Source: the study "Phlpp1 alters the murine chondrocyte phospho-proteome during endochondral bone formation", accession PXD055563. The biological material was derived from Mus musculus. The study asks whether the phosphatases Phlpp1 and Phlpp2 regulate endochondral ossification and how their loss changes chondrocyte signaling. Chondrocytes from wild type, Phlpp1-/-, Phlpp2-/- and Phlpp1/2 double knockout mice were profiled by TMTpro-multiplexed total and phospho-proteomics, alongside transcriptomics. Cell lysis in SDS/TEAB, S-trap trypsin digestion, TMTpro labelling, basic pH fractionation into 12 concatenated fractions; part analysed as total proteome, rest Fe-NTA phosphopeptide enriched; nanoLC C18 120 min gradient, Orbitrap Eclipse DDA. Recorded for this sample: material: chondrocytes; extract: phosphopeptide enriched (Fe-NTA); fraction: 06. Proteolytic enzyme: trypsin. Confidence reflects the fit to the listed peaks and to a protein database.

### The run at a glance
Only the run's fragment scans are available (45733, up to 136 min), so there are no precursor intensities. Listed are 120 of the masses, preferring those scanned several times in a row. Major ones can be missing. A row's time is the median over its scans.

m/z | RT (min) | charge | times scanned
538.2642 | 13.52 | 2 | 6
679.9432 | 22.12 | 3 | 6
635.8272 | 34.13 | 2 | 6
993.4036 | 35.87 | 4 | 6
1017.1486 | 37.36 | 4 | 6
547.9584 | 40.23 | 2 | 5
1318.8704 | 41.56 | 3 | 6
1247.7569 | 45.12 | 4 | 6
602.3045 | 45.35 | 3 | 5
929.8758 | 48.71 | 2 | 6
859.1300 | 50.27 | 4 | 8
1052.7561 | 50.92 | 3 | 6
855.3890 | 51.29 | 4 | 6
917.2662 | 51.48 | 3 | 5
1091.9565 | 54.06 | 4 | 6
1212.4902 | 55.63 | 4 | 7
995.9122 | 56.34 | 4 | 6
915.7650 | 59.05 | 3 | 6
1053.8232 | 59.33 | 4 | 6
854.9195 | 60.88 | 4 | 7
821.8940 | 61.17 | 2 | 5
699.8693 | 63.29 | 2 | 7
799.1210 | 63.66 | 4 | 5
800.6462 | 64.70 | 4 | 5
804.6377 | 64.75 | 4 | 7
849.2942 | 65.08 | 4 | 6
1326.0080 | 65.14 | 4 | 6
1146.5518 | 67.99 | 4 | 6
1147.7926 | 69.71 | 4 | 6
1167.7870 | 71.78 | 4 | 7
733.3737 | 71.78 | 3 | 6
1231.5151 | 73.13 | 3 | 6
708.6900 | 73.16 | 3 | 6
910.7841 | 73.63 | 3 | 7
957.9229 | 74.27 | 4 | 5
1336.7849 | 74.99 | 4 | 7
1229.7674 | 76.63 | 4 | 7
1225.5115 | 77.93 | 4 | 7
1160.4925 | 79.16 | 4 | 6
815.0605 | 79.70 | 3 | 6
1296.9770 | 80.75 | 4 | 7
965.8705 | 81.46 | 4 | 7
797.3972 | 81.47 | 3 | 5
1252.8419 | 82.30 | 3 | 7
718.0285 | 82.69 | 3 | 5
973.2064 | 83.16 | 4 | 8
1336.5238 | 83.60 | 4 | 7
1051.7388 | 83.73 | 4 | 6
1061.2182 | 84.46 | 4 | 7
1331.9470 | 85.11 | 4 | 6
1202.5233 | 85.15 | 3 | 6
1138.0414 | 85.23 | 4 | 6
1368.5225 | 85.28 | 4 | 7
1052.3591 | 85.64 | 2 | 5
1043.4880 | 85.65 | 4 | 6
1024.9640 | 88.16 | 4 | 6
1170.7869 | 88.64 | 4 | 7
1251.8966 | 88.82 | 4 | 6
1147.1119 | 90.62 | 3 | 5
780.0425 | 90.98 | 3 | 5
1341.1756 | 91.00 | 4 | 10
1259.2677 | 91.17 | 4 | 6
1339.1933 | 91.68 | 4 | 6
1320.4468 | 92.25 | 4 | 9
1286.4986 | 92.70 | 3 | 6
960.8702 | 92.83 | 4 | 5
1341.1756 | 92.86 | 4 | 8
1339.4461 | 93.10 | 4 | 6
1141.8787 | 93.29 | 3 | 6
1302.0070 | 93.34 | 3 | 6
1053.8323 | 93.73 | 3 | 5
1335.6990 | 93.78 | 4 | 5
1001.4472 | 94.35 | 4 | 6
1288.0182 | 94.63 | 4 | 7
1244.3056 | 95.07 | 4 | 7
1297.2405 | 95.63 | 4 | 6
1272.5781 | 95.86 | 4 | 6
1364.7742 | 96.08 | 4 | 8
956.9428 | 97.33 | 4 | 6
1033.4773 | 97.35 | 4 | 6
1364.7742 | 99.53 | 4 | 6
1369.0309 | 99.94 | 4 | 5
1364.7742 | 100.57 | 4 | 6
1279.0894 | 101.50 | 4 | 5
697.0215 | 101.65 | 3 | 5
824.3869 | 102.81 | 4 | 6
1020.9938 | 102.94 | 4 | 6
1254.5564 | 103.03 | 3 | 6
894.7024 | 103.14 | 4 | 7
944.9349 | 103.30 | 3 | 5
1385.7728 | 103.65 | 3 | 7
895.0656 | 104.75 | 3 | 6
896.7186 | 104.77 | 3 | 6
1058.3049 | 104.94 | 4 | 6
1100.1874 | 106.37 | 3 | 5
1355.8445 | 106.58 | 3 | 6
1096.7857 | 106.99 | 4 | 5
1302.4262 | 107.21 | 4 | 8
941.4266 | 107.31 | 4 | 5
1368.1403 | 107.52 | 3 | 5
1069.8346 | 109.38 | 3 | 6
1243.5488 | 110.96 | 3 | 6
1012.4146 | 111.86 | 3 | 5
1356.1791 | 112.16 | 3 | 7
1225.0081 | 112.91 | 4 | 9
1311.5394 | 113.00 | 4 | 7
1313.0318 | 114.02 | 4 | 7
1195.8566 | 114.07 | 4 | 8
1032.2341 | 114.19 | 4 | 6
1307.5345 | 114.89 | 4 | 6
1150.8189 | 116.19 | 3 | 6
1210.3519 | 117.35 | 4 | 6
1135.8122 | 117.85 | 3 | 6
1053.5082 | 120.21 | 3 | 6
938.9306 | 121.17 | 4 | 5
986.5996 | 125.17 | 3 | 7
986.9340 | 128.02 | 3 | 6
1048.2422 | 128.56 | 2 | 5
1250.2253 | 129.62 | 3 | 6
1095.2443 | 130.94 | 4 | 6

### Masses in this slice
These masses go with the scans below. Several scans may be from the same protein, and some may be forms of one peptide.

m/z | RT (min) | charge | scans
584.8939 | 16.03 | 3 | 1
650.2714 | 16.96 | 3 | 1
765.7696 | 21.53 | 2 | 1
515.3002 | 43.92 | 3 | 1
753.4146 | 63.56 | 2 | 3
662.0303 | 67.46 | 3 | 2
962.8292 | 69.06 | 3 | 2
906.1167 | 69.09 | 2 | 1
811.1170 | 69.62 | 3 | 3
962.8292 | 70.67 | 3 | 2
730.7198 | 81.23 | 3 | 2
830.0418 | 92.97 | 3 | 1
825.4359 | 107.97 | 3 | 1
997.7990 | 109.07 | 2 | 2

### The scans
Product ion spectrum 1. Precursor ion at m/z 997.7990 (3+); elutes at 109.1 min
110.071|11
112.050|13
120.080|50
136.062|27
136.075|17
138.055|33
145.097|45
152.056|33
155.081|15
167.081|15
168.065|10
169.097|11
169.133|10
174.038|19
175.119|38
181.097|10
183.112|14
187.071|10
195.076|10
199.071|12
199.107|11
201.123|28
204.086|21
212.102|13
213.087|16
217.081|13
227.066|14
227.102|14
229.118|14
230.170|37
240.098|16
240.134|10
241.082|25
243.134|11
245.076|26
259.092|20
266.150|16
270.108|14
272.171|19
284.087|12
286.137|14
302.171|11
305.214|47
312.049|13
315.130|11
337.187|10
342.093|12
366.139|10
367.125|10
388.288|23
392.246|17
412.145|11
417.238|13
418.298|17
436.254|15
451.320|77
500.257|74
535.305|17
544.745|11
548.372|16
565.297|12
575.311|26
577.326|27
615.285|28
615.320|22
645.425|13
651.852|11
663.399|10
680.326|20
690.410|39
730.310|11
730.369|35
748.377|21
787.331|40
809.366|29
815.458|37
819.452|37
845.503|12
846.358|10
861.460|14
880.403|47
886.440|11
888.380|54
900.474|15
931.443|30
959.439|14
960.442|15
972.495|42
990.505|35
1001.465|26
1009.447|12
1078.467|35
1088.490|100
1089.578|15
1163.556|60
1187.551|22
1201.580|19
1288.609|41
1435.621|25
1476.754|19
ID: [+304.2071]-ETS[+79.9663]SGIEVEASDLSLSLTGDDGGPNR as its M+1 isotope [possible]; or [+304.2071]-ETSS[+79.9663]GIEVEASDLSLSLTGDDGGPNR as its M+1 isotope [possible]
Source protein: DDB1- and CUL4-associated factor 8 (Dcaf8, Q8N7N5)
Fragment matches for the leading candidate:
ion	m/z
b7	1088.49
y5	500.26
y9	888.38
tag ion	305.21
y13	1288.61
y8	787.33
y1	175.12
b7-H3PO4	990.51
a6	931.44
y6	615.29
y10	1001.47
b8	1187.55
b5-H3PO4	748.38
y12	1201.58
b2	535.31
b8-H3PO4	1089.58
b6 M+1	960.44
b6	959.44
b6-H3PO4	861.46
internal GGP	212.10
y7	730.31
internal SLT	302.17
b5	846.36

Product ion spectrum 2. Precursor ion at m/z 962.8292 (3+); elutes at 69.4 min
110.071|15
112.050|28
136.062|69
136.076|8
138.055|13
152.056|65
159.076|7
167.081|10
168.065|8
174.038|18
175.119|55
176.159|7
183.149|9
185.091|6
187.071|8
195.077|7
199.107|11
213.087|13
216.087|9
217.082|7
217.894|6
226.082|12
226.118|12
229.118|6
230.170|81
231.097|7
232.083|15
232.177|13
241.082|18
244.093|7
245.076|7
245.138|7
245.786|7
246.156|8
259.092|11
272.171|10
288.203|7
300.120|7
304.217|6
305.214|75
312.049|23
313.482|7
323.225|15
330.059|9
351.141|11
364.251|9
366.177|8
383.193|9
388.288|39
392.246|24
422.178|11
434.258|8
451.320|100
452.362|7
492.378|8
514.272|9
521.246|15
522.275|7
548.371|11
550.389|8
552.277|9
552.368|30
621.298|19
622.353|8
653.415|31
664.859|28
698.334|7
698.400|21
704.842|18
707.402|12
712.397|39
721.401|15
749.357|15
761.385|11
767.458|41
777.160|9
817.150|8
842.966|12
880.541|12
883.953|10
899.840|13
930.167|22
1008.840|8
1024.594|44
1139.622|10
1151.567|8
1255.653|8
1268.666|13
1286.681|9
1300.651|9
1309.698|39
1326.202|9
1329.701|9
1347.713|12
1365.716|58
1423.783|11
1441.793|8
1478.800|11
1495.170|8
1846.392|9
ID: [+304.2071]-SC[+57.0215]S[+79.9663]QEK[+304.2071]IPEDGSLNTTK[+304.2071] [confident]
Source protein: TGF-beta receptor type-2 (Tgfbr2, Q62312)
Fragment matches:
ion	m/z
y1	451.32
tag ion	305.21
y10	1365.72
y7	1024.59
y4	767.46
b7-H3PO4 2+	712.40
y3	653.42
y2	552.37
b1	392.25
p-H3PO4 3+	930.17
b3-H3PO4	621.30
b6 2+	704.84
b4-H3PO4	749.36
y9	1268.67
y5	880.54
y10-H2O	1347.71
b7 2+	761.39
y11	1478.80
b7-H3PO4	1423.78
y8	1139.62
b2	552.28
a1	364.25

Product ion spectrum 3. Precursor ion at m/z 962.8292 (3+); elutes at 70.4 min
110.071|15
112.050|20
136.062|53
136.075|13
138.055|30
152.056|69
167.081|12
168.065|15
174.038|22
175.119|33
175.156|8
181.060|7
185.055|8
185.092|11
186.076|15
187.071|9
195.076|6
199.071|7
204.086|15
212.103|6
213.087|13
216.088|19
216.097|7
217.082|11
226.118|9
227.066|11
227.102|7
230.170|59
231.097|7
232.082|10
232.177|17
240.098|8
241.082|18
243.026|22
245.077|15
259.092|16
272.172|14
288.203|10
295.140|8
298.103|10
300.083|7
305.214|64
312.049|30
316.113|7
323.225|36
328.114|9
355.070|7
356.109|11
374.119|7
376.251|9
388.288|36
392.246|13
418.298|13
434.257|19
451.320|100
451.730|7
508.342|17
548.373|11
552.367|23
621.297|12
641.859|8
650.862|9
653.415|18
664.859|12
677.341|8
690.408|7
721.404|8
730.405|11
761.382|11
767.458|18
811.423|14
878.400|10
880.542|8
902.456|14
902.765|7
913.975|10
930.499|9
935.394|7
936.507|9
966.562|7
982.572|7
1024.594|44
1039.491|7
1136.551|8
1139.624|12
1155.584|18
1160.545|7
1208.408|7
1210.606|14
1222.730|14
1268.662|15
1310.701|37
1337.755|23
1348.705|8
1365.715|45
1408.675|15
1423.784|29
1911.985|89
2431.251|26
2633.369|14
Same precursor as scan 2. Recurring here: scan 2's y2, y3, y4, y5, y7, y8, y9 and y10.
ID: [+304.2071]-SC[+57.0215]S[+79.9663]QEK[+304.2071]IPEDGSLNTTK[+304.2071] [confident]
Source protein: TGF-beta receptor type-2 (Tgfbr2, Q62312)
Fragment matches:
ion	m/z
y1	451.32
tag ion	305.21
y10	1365.72
y7	1024.59
b6-H3PO4	1310.70
b7-H3PO4	1423.78
y2	552.37
y3	653.42
y4	767.46
y9	1268.66
b6	1408.68
b1	392.25
b3-H3PO4	621.30
y8	1139.62
b7 2+	761.38
b5-H3PO4	878.40
y5	880.54
internal QEK[+304.2071]	690.41

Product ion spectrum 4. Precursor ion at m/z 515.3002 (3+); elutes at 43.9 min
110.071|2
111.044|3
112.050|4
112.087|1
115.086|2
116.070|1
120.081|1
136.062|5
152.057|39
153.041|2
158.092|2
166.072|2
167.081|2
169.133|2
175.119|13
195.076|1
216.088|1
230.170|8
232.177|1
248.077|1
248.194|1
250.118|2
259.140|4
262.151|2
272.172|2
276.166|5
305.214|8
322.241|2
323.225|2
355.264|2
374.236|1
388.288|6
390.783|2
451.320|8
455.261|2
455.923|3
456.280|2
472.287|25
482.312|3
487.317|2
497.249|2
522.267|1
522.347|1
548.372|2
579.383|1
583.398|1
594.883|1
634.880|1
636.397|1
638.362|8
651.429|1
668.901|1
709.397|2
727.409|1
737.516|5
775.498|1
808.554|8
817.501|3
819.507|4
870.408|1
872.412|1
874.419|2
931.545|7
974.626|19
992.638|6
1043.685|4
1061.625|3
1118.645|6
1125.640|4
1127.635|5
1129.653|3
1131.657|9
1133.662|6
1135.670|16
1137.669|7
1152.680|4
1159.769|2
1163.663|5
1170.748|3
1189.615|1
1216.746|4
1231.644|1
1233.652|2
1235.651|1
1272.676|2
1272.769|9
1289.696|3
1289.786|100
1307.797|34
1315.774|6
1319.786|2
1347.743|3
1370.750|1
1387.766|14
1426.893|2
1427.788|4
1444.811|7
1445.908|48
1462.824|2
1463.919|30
ID: [+304.2071]-K[+304.2071]APS[+79.9663]PVTR [probable]
Source protein: ubiquitinyl hydrolase 1 (Usp31, E9Q6Y8)
Fragment matches:
ion	m/z
y4	472.29
b4-H3PO4	974.63
y1	175.12
y6-H3PO4	638.36
b2	808.55
tag ion	305.21
y2	276.17
b1	737.52
y2-NH3	259.14
b6-H3PO4	1170.75
y1-NH3	158.09
y4-NH3	455.26
y7-H3PO4	709.40
imm(R-NH3)	112.09
b7-H3PO4 2+	636.40

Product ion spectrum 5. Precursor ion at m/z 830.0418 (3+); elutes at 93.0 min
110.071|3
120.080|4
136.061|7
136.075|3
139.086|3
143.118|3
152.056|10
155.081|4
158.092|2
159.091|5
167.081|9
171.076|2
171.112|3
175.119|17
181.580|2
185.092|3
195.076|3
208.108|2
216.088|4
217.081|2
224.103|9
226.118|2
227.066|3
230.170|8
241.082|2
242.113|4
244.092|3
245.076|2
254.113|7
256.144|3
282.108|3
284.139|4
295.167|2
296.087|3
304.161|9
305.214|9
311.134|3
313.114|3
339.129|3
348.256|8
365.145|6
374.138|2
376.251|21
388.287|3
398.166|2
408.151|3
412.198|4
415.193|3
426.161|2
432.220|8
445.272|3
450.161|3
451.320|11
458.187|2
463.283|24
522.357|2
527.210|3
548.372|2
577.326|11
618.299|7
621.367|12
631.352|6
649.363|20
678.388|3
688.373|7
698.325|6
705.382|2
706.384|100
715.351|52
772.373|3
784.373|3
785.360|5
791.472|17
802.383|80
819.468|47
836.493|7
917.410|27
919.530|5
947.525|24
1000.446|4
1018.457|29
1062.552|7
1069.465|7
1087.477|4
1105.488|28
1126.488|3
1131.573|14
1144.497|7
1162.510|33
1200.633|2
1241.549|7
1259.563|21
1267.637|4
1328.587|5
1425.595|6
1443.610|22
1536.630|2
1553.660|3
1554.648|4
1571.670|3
ID: [+304.2071]-ASWGLQDS[+79.9663]PGSTDSPWQER [confident]
Source protein: Inner centromere protein (Incenp, Q9WU62)
Fragment matches:
ion	m/z
b4	706.38
y6	802.38
y5	715.35
b5	819.47
y10	1162.51
y8	1018.46
y9	1105.49
y7	917.41
b6	947.53
b2	463.28
y13-H3PO4	1443.61
b1	376.25
y11	1259.56
b3	649.36
a5	791.47
y1	175.12
b8-H3PO4	1131.57
a3	621.37
internal PGS-H2O	224.10
tag ion	305.21
internal SP-H2O	167.08
y2	304.16
a1	348.26
y3	432.22
y4	618.30
b4-H2O	688.37
y10-H2O	1144.50
b7	1062.55
y11-H2O	1241.55
y5-NH3	698.33
b3-H2O	631.35
imm(W)	159.09
y6-NH3	785.36
y12-H3PO4	1328.59
a6	919.53
y8-H2O	1000.45
internal PW	284.14
internal PGS	242.11
internal PWQ	412.20
internal PG	155.08
y9-H2O	1087.48
internal PW-CO	256.14
y6-H2O	784.37
internal SP	185.09
b2-H2O	445.27
a4	678.39
y3-NH3	415.19
y14-H3PO4	1571.67
internal GL	171.11
internal QD	244.09
internal GL-CO	143.12
y1-NH3	158.09
internal TD	217.08
internal PGSTD	458.19

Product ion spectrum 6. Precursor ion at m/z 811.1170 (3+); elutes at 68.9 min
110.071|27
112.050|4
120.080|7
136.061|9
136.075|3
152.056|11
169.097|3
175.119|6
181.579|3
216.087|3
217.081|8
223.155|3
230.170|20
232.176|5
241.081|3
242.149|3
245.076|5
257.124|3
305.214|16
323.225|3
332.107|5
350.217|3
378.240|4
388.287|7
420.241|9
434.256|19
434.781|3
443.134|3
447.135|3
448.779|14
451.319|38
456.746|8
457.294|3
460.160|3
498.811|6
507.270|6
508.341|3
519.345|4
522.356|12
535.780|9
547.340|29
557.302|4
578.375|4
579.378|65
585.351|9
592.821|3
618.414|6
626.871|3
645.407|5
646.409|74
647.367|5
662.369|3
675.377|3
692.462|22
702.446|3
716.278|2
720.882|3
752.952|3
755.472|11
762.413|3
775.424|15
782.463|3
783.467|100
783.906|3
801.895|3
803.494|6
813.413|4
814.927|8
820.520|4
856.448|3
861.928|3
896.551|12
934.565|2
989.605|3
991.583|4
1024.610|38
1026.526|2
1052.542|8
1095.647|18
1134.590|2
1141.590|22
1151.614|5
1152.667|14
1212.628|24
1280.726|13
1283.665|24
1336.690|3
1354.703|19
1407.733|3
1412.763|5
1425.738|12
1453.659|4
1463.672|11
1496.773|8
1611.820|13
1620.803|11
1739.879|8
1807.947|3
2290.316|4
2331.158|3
ID: [+304.2071]-EIVHIQAGQC[+57.0215]GNQIGAK[+304.2071] [possible]; or [+304.2071]-EIVHLQAGQC[+57.0215]GNQIGAK[+304.2071] [possible]
Source protein: Tubulin beta-5 chain (Tubb5, P99024) (or a close relative)
Fragment matches for the leading candidate:
ion	m/z
b4	783.47
b3	646.41
y3	579.38
y1	451.32
b6	1024.61
b2	547.34
imm(H)	110.07
y4	692.46
b1	434.26
b7	1095.65
tag ion	305.21
b5 2+	448.78
b8	1152.67
b12	1611.82
b9	1280.73
b5	896.55
y2	522.36
a4	755.47
b13	1739.88
a3	618.41
y5-NH3	803.49
y8	1151.61
a2	519.35
y5	820.52
y7	991.58
b10 2+	720.88
b13-NH3 2+	861.93
y10	1336.69
internal IVH	350.22
internal QC[+57.0215]GN	460.16
y11	1407.73
internal IQ	242.15
internal QAG	257.12
y6	934.57
y8-NH3	1134.59

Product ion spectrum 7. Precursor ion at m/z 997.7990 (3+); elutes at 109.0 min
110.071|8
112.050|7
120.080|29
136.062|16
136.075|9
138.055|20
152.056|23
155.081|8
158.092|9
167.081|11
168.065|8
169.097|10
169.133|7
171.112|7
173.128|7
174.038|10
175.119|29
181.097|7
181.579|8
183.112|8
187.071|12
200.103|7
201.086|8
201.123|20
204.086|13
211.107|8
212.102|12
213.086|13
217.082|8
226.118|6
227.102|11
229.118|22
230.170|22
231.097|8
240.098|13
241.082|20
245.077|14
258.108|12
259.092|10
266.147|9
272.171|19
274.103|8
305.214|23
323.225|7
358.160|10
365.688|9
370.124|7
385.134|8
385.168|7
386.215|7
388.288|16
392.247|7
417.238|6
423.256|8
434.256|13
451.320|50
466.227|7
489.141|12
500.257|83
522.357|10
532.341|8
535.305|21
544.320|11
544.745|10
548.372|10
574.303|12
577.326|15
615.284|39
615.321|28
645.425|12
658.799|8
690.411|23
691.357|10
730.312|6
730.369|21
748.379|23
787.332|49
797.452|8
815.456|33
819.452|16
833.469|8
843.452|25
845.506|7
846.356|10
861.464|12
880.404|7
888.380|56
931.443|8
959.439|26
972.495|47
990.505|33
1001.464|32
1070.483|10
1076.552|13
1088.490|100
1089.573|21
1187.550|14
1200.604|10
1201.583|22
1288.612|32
ID: [+304.2071]-ETS[+79.9663]SGIEVEASDLSLSLTGDDGGPNR as its M+1 isotope [possible]; or [+304.2071]-ETSS[+79.9663]GIEVEASDLSLSLTGDDGGPNR as its M+1 isotope [possible]
Source protein: DDB1- and CUL4-associated factor 8 (Dcaf8, Q8N7N5)
Fragment matches for the leading candidate:
ion	m/z
b7	1088.49
y5	500.26
y9	888.38
y8	787.33
y6	615.28
b7-H3PO4	990.51
y13	1288.61
y10	1001.46
y1	175.12
b6	959.44
tag ion	305.21
b5-H3PO4	748.38
internal EV	229.12
y12	1201.58
b2	535.31
b8-H3PO4	1089.57
internal LS	201.12
b8	1187.55
b1	434.26
internal PN	212.10
b6-H3PO4	861.46
b4-H3PO4	691.36
b5	846.36
internal EVE	358.16
y1-NH3	158.09
a6	931.44
internal ASD	274.10
internal LS-H2O	183.11
internal EV-H2O	211.11
internal EA	201.09
internal GP	155.08
y3	386.22
internal LS-CO	173.13
y8-H2O 2+	385.17
internal GI	171.11
y7	730.31

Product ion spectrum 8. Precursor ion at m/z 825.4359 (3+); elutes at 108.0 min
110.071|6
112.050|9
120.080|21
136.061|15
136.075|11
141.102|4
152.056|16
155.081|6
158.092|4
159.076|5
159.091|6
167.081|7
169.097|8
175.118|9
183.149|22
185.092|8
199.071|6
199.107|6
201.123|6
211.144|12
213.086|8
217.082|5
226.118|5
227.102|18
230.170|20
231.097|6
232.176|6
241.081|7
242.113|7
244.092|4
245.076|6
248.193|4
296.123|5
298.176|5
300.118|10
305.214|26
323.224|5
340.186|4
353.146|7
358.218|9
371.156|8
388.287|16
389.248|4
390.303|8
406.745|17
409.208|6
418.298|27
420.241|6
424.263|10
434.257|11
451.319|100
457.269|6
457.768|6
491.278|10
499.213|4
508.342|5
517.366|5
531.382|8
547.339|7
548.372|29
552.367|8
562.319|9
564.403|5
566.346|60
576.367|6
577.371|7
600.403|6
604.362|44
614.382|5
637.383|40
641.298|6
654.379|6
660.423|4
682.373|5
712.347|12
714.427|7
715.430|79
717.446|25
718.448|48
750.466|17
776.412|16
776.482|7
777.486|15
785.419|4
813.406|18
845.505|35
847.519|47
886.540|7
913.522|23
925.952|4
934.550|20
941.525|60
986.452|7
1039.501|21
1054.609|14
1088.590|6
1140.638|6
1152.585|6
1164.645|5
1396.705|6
ID: [+304.2071]-LLS[+79.9663]DPELSATESPLADK[+304.2071] [confident]
Source protein: Protein bicaudal C homolog 1 (Bicc1, Q99MQ1)
Fragment matches:
ion	m/z
y1	451.32
b4-H3PO4	715.43
y2	566.35
b6-H3PO4	941.53
y5	847.52
y3	637.38
b1	418.30
tag ion	305.21
b6	1039.50
y6	934.55
b4	813.41
y4	750.47
b7-H3PO4	1054.61
y5 2+	424.26
a1	390.30
b2	531.38
b3-H3PO4	600.40
b7	1152.59
y8	1164.65
internal SPL	298.18
internal PEL	340.19

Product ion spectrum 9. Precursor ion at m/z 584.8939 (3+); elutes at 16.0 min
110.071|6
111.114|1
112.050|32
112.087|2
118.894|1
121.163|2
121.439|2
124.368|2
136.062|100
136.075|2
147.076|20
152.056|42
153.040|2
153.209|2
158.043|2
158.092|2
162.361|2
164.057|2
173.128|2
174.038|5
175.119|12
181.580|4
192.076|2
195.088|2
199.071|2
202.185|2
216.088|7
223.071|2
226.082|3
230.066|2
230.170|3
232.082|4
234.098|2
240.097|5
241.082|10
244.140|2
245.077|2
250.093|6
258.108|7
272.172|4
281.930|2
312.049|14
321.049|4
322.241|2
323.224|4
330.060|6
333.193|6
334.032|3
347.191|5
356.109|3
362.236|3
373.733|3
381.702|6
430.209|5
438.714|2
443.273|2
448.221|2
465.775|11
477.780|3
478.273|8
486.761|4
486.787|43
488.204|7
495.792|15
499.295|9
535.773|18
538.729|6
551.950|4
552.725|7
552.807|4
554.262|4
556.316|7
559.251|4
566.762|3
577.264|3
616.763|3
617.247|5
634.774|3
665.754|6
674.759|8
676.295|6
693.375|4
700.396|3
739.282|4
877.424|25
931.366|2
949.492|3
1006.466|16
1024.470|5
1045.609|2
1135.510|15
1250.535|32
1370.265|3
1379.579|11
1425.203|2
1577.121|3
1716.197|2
ID: [+304.2071]-GHGHS[+79.9663]DEEDEEQ [confident]
Source protein: DDB1- and CUL4-associated factor 8 (Dcaf8, Q8N7N5)
Fragment matches:
ion	m/z
b9-H3PO4	1250.54
b6-H3PO4	877.42
y1	147.08
b7-H3PO4	1006.47
b8-H3PO4	1135.51
b10-H3PO4	1379.58
b2	499.30
b9 2+	674.76
b3	556.32
y2-H2O	258.11
b6 2+	488.20
b7 2+	552.73
b9-H2O 2+	665.75
b5-H3PO4 2+	381.70
imm(H)	110.07
b8 2+	617.25
b4 2+	347.19
b10 2+	739.28
b4	693.38
b1	362.24

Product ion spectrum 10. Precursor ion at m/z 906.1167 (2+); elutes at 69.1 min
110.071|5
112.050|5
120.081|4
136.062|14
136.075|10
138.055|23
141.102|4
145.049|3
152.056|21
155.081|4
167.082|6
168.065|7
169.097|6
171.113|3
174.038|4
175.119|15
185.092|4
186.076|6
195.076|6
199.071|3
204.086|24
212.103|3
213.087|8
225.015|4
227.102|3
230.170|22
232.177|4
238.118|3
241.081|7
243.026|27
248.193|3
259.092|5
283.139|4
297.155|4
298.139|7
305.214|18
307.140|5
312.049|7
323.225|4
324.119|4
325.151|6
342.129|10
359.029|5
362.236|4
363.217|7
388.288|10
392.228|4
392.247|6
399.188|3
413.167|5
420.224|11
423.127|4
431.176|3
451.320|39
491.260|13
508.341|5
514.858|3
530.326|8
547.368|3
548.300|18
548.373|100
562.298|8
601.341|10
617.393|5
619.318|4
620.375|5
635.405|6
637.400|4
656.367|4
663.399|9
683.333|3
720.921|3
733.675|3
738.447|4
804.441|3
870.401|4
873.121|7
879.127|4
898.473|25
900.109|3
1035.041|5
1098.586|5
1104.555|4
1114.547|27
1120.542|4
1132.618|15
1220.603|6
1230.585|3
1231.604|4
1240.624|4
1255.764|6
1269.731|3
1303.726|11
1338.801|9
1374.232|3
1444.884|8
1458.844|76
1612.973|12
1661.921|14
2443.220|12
ID: not identified

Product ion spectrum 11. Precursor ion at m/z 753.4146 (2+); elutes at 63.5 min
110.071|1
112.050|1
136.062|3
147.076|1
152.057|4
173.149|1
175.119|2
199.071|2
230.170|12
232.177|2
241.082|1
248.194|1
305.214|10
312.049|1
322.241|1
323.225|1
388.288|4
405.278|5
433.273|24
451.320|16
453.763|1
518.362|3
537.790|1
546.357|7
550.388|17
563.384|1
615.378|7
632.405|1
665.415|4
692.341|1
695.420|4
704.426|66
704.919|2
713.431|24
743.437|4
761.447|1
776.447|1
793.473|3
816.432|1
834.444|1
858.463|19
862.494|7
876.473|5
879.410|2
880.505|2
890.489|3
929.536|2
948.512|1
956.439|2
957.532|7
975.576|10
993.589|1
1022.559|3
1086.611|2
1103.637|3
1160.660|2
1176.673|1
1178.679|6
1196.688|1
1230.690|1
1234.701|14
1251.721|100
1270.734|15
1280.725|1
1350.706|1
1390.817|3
ID: [+304.2071]-QIS[+79.9663]QDVK[+304.2071] [confident]
Source protein: AMP deaminase 2 (Ampd2, Q9DBT5)
Fragment matches:
ion	m/z
p-H3PO4 2+	704.43
b1	433.27
b5-H3PO4	858.46
y2	550.39
y1	451.32
y6-H3PO4	975.58
tag ion	305.21
b3-H3PO4	615.38
b6-H3PO4	957.53
b2	546.36
y5-H3PO4	862.49
a1	405.28
y3	665.42
b4-H3PO4	743.44
y4	793.47
a2	518.36
b5	956.44
y4-NH3	776.45

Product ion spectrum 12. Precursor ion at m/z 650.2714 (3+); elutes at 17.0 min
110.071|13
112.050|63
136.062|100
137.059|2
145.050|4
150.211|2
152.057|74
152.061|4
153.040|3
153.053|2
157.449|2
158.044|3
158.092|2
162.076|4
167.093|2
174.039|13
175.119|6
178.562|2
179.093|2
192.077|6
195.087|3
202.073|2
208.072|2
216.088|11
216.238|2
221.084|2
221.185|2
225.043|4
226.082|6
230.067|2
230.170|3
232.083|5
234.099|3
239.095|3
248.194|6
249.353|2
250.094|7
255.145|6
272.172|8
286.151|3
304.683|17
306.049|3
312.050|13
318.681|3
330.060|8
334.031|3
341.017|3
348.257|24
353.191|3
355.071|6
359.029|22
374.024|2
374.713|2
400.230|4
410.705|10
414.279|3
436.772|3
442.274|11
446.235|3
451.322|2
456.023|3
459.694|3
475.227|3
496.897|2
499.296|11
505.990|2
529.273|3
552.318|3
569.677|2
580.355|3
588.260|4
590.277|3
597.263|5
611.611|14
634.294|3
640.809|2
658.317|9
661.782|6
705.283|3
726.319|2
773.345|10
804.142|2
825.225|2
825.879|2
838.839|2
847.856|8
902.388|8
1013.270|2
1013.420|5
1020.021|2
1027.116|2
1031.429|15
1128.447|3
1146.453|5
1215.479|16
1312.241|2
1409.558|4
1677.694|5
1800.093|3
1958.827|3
ID: [+304.2071]-HGHS[+79.9663]DEEDEEQPR [confident]
Source protein: DDB1- and CUL4-associated factor 8 (Dcaf8, Q8N7N5)
Fragment matches:
ion	m/z
y10-H3PO4	1215.48
y8	1031.43
imm(H)	110.07
b2	499.30
b1	442.27
y6	773.35
b5-H3PO4 2+	410.71
y5	658.32
y2	272.17
y7	902.39
y1	175.12
y2-NH3	255.15
b9-H3PO4 2+	661.78
b8-H3PO4 2+	597.26
y8-H2O	1013.42
y9	1146.45
y3	400.23
y12-H3PO4	1409.56
y12-H3PO4 2+	705.28
b4-H3PO4 2+	353.19
b3 2+	318.68
b6-H3PO4 2+	475.23
b5 2+	459.69
y4	529.27
a1	414.28
y9-H2O	1128.45
y1-NH3	158.09

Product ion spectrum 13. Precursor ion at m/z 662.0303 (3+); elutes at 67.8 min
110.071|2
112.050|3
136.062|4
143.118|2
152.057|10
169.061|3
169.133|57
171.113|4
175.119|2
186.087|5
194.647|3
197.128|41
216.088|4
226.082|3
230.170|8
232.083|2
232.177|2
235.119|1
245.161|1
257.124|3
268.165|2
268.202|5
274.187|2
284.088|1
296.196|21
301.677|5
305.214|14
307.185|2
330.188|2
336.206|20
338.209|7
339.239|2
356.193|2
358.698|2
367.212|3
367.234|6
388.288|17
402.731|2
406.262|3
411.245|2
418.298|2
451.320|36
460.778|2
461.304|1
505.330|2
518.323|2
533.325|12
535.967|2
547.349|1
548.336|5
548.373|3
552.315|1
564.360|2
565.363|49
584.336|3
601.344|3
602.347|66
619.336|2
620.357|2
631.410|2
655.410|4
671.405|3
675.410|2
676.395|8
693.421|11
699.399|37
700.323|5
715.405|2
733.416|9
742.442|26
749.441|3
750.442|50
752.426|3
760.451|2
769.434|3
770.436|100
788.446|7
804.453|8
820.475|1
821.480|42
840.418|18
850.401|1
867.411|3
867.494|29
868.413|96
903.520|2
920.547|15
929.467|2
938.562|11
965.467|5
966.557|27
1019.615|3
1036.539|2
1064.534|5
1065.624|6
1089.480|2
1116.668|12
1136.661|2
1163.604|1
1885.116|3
ID: [+304.2071]-EVS[+79.9663]PAPVVAGQNK[+304.2071] [confident]
Source protein: Signal-induced proliferation-associated 1-like protein 3 (Sipa1l3, G3X9J0)
Fragment matches:
ion	m/z
b5-H3PO4	770.44
b5	868.41
b3-H3PO4	602.35
internal PV-CO	169.13
y4	750.44
y2	565.36
y5	821.48
internal PV	197.13
b4-H3PO4	699.40
y1	451.32
b6-H3PO4	867.49
b7-H3PO4	966.56
internal PVV	296.20
a5	840.42
y6	920.55
tag ion	305.21
y8	1116.67
b2	533.33
y3	693.42
y4-NH3	733.42
y5-NH3	804.45
y3-NH3	676.40
internal APVV	367.23
b8-H3PO4	1065.62
y2-NH3	548.34
b7	1064.53
b6	965.47
internal GQ	186.09
b3	700.32
internal VA	171.11
a1	406.26
internal AGQ	257.12
y4-NH3 2+	367.21
y7	1019.62
internal VA-CO	143.12
b9-H3PO4	1136.66
y6-NH3	903.52
a7	1036.54
internal APV	268.17
y3-H2O	675.41
internal VAGQ	356.19
a2	505.33
y6 2+	460.78
y5 2+	411.25
y5-NH3 2+	402.73
y2-H2O	547.35
b5-H2O	850.40
internal PVVAGQ	552.32
b8	1163.60

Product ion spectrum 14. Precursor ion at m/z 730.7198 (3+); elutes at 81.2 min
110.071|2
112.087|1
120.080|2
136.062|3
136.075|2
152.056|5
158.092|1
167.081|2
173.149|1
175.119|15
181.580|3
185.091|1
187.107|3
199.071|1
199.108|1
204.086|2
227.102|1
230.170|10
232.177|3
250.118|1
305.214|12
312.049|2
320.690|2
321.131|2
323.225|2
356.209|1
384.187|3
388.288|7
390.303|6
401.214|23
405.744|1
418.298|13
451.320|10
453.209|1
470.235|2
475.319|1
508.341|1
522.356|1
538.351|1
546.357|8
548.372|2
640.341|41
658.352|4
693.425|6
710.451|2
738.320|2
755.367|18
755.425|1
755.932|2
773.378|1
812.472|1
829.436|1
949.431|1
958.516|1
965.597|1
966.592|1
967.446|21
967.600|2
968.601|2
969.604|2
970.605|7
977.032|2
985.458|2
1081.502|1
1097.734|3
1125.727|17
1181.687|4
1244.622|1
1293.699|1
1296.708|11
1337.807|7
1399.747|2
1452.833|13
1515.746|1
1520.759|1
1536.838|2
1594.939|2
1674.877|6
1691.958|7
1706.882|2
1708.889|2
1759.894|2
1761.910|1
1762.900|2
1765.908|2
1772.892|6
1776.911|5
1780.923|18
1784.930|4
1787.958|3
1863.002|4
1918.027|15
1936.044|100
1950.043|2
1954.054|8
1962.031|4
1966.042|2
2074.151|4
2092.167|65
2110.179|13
ID: [+304.2071]-IQFK[+304.2071]PDDGIS[+79.9663]PER [confident]
Source protein: Far upstream element (FUSE) binding protein 3 (Fubp3, Q3TIX6)
Fragment matches:
ion	m/z
y6-H3PO4	640.34
y3	401.21
y9-H3PO4	967.45
y7-H3PO4	755.37
b4	1125.73
y1	175.12
b1	418.30
b7	1452.83
tag ion	305.21
b2	546.36
b6	1337.81
b10-H3PO4	1691.96
y12-H3PO4	1674.88
a1	390.30
b3	693.43
y3-NH3	384.19
a4	1097.73
imm(F)	120.08
y4-H3PO4	470.24
y6	738.32
b8 2+ M+1	755.93
y10-H3PO4	1399.75
b8 2+	755.43
y1-NH3	158.09
imm(R-NH3)	112.09

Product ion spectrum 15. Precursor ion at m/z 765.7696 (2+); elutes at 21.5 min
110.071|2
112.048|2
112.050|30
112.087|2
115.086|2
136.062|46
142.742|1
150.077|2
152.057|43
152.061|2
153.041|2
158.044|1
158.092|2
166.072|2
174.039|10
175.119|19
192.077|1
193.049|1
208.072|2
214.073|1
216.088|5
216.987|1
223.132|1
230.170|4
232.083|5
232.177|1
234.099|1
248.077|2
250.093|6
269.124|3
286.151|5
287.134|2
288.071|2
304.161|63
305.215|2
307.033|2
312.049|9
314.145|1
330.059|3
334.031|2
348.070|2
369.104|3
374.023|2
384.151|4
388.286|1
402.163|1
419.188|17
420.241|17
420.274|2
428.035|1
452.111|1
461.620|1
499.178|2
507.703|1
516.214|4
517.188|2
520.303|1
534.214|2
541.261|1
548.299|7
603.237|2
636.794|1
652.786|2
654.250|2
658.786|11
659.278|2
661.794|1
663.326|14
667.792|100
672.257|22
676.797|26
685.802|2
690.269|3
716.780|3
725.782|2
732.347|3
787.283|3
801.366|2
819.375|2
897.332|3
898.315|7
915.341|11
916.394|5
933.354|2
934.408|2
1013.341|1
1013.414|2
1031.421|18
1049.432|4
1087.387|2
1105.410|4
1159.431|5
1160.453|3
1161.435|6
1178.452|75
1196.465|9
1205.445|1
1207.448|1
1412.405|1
ID: [+304.2071]-DQDS[+79.9663]S[+79.9663]DDER [confident]
Source protein: DDB1- and CUL4-associated factor 8 (Dcaf8, Q8N7N5)
Fragment matches:
ion	m/z
y2	304.16
y1	175.12
y3	419.19
b1	420.24
b3	663.33
b2	548.30
y2-H2O	286.15
b4-H3PO4	732.35
p-H3PO4 2+	716.78
tag ion	305.22
y5-H3PO4	603.24
y1-NH3	158.09
imm(R-NH3)	112.09
y4	534.21
y4-NH3	517.19
y2-NH3	287.13
y3-NH3	402.16
a2	520.30

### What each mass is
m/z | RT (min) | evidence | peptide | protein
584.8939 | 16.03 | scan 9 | [+304.2071]-GHGHS[+79.9663]DEEDEEQ | Dcaf8
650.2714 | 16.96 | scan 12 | [+304.2071]-HGHS[+79.9663]DEEDEEQPR | Dcaf8
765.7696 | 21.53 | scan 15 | [+304.2071]-DQDS[+79.9663]S[+79.9663]DDER | Dcaf8
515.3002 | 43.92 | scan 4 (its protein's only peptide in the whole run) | [+304.2071]-K[+304.2071]APS[+79.9663]PVTR | Usp31 (rests on one peptide)
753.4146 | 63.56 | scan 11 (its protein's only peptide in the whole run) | [+304.2071]-QIS[+79.9663]QDVK[+304.2071] | Ampd2 (rests on one peptide)
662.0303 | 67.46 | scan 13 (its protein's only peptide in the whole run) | [+304.2071]-EVS[+79.9663]PAPVVAGQNK[+304.2071] | Sipa1l3 (rests on one peptide)
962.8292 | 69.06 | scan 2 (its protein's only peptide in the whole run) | [+304.2071]-SC[+57.0215]S[+79.9663]QEK[+304.2071]IPEDGSLNTTK[+304.2071] | Tgfbr2 (rests on one peptide)
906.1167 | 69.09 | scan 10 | unknown | -
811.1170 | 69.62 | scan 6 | [+304.2071]-EIVHIQAGQC[+57.0215]GNQIGAK[+304.2071] (I or L uncertain) | Tubb5 (or a close relative)
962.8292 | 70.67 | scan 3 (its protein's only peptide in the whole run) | [+304.2071]-SC[+57.0215]S[+79.9663]QEK[+304.2071]IPEDGSLNTTK[+304.2071] | Tgfbr2 (rests on one peptide)
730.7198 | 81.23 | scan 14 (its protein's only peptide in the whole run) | [+304.2071]-IQFK[+304.2071]PDDGIS[+79.9663]PER | Fubp3 (rests on one peptide)
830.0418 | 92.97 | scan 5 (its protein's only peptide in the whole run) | [+304.2071]-ASWGLQDS[+79.9663]PGSTDSPWQER | Incenp (rests on one peptide)
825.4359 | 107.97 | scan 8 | [+304.2071]-LLS[+79.9663]DPELSATESPLADK[+304.2071] | Bicc1
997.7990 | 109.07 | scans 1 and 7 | [+304.2071]-ETS[+79.9663]SGIEVEASDLSLSLTGDDGGPNR as its M+1 isotope (site uncertain) | Dcaf8

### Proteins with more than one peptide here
- Scans 1, 7, 9, 12 and 15: 4 peptides of DDB1- and CUL4-associated factor 8 (Dcaf8, Q8N7N5). These scans cover residues 35-60, 96-109 and 120-128 of its 591 residues.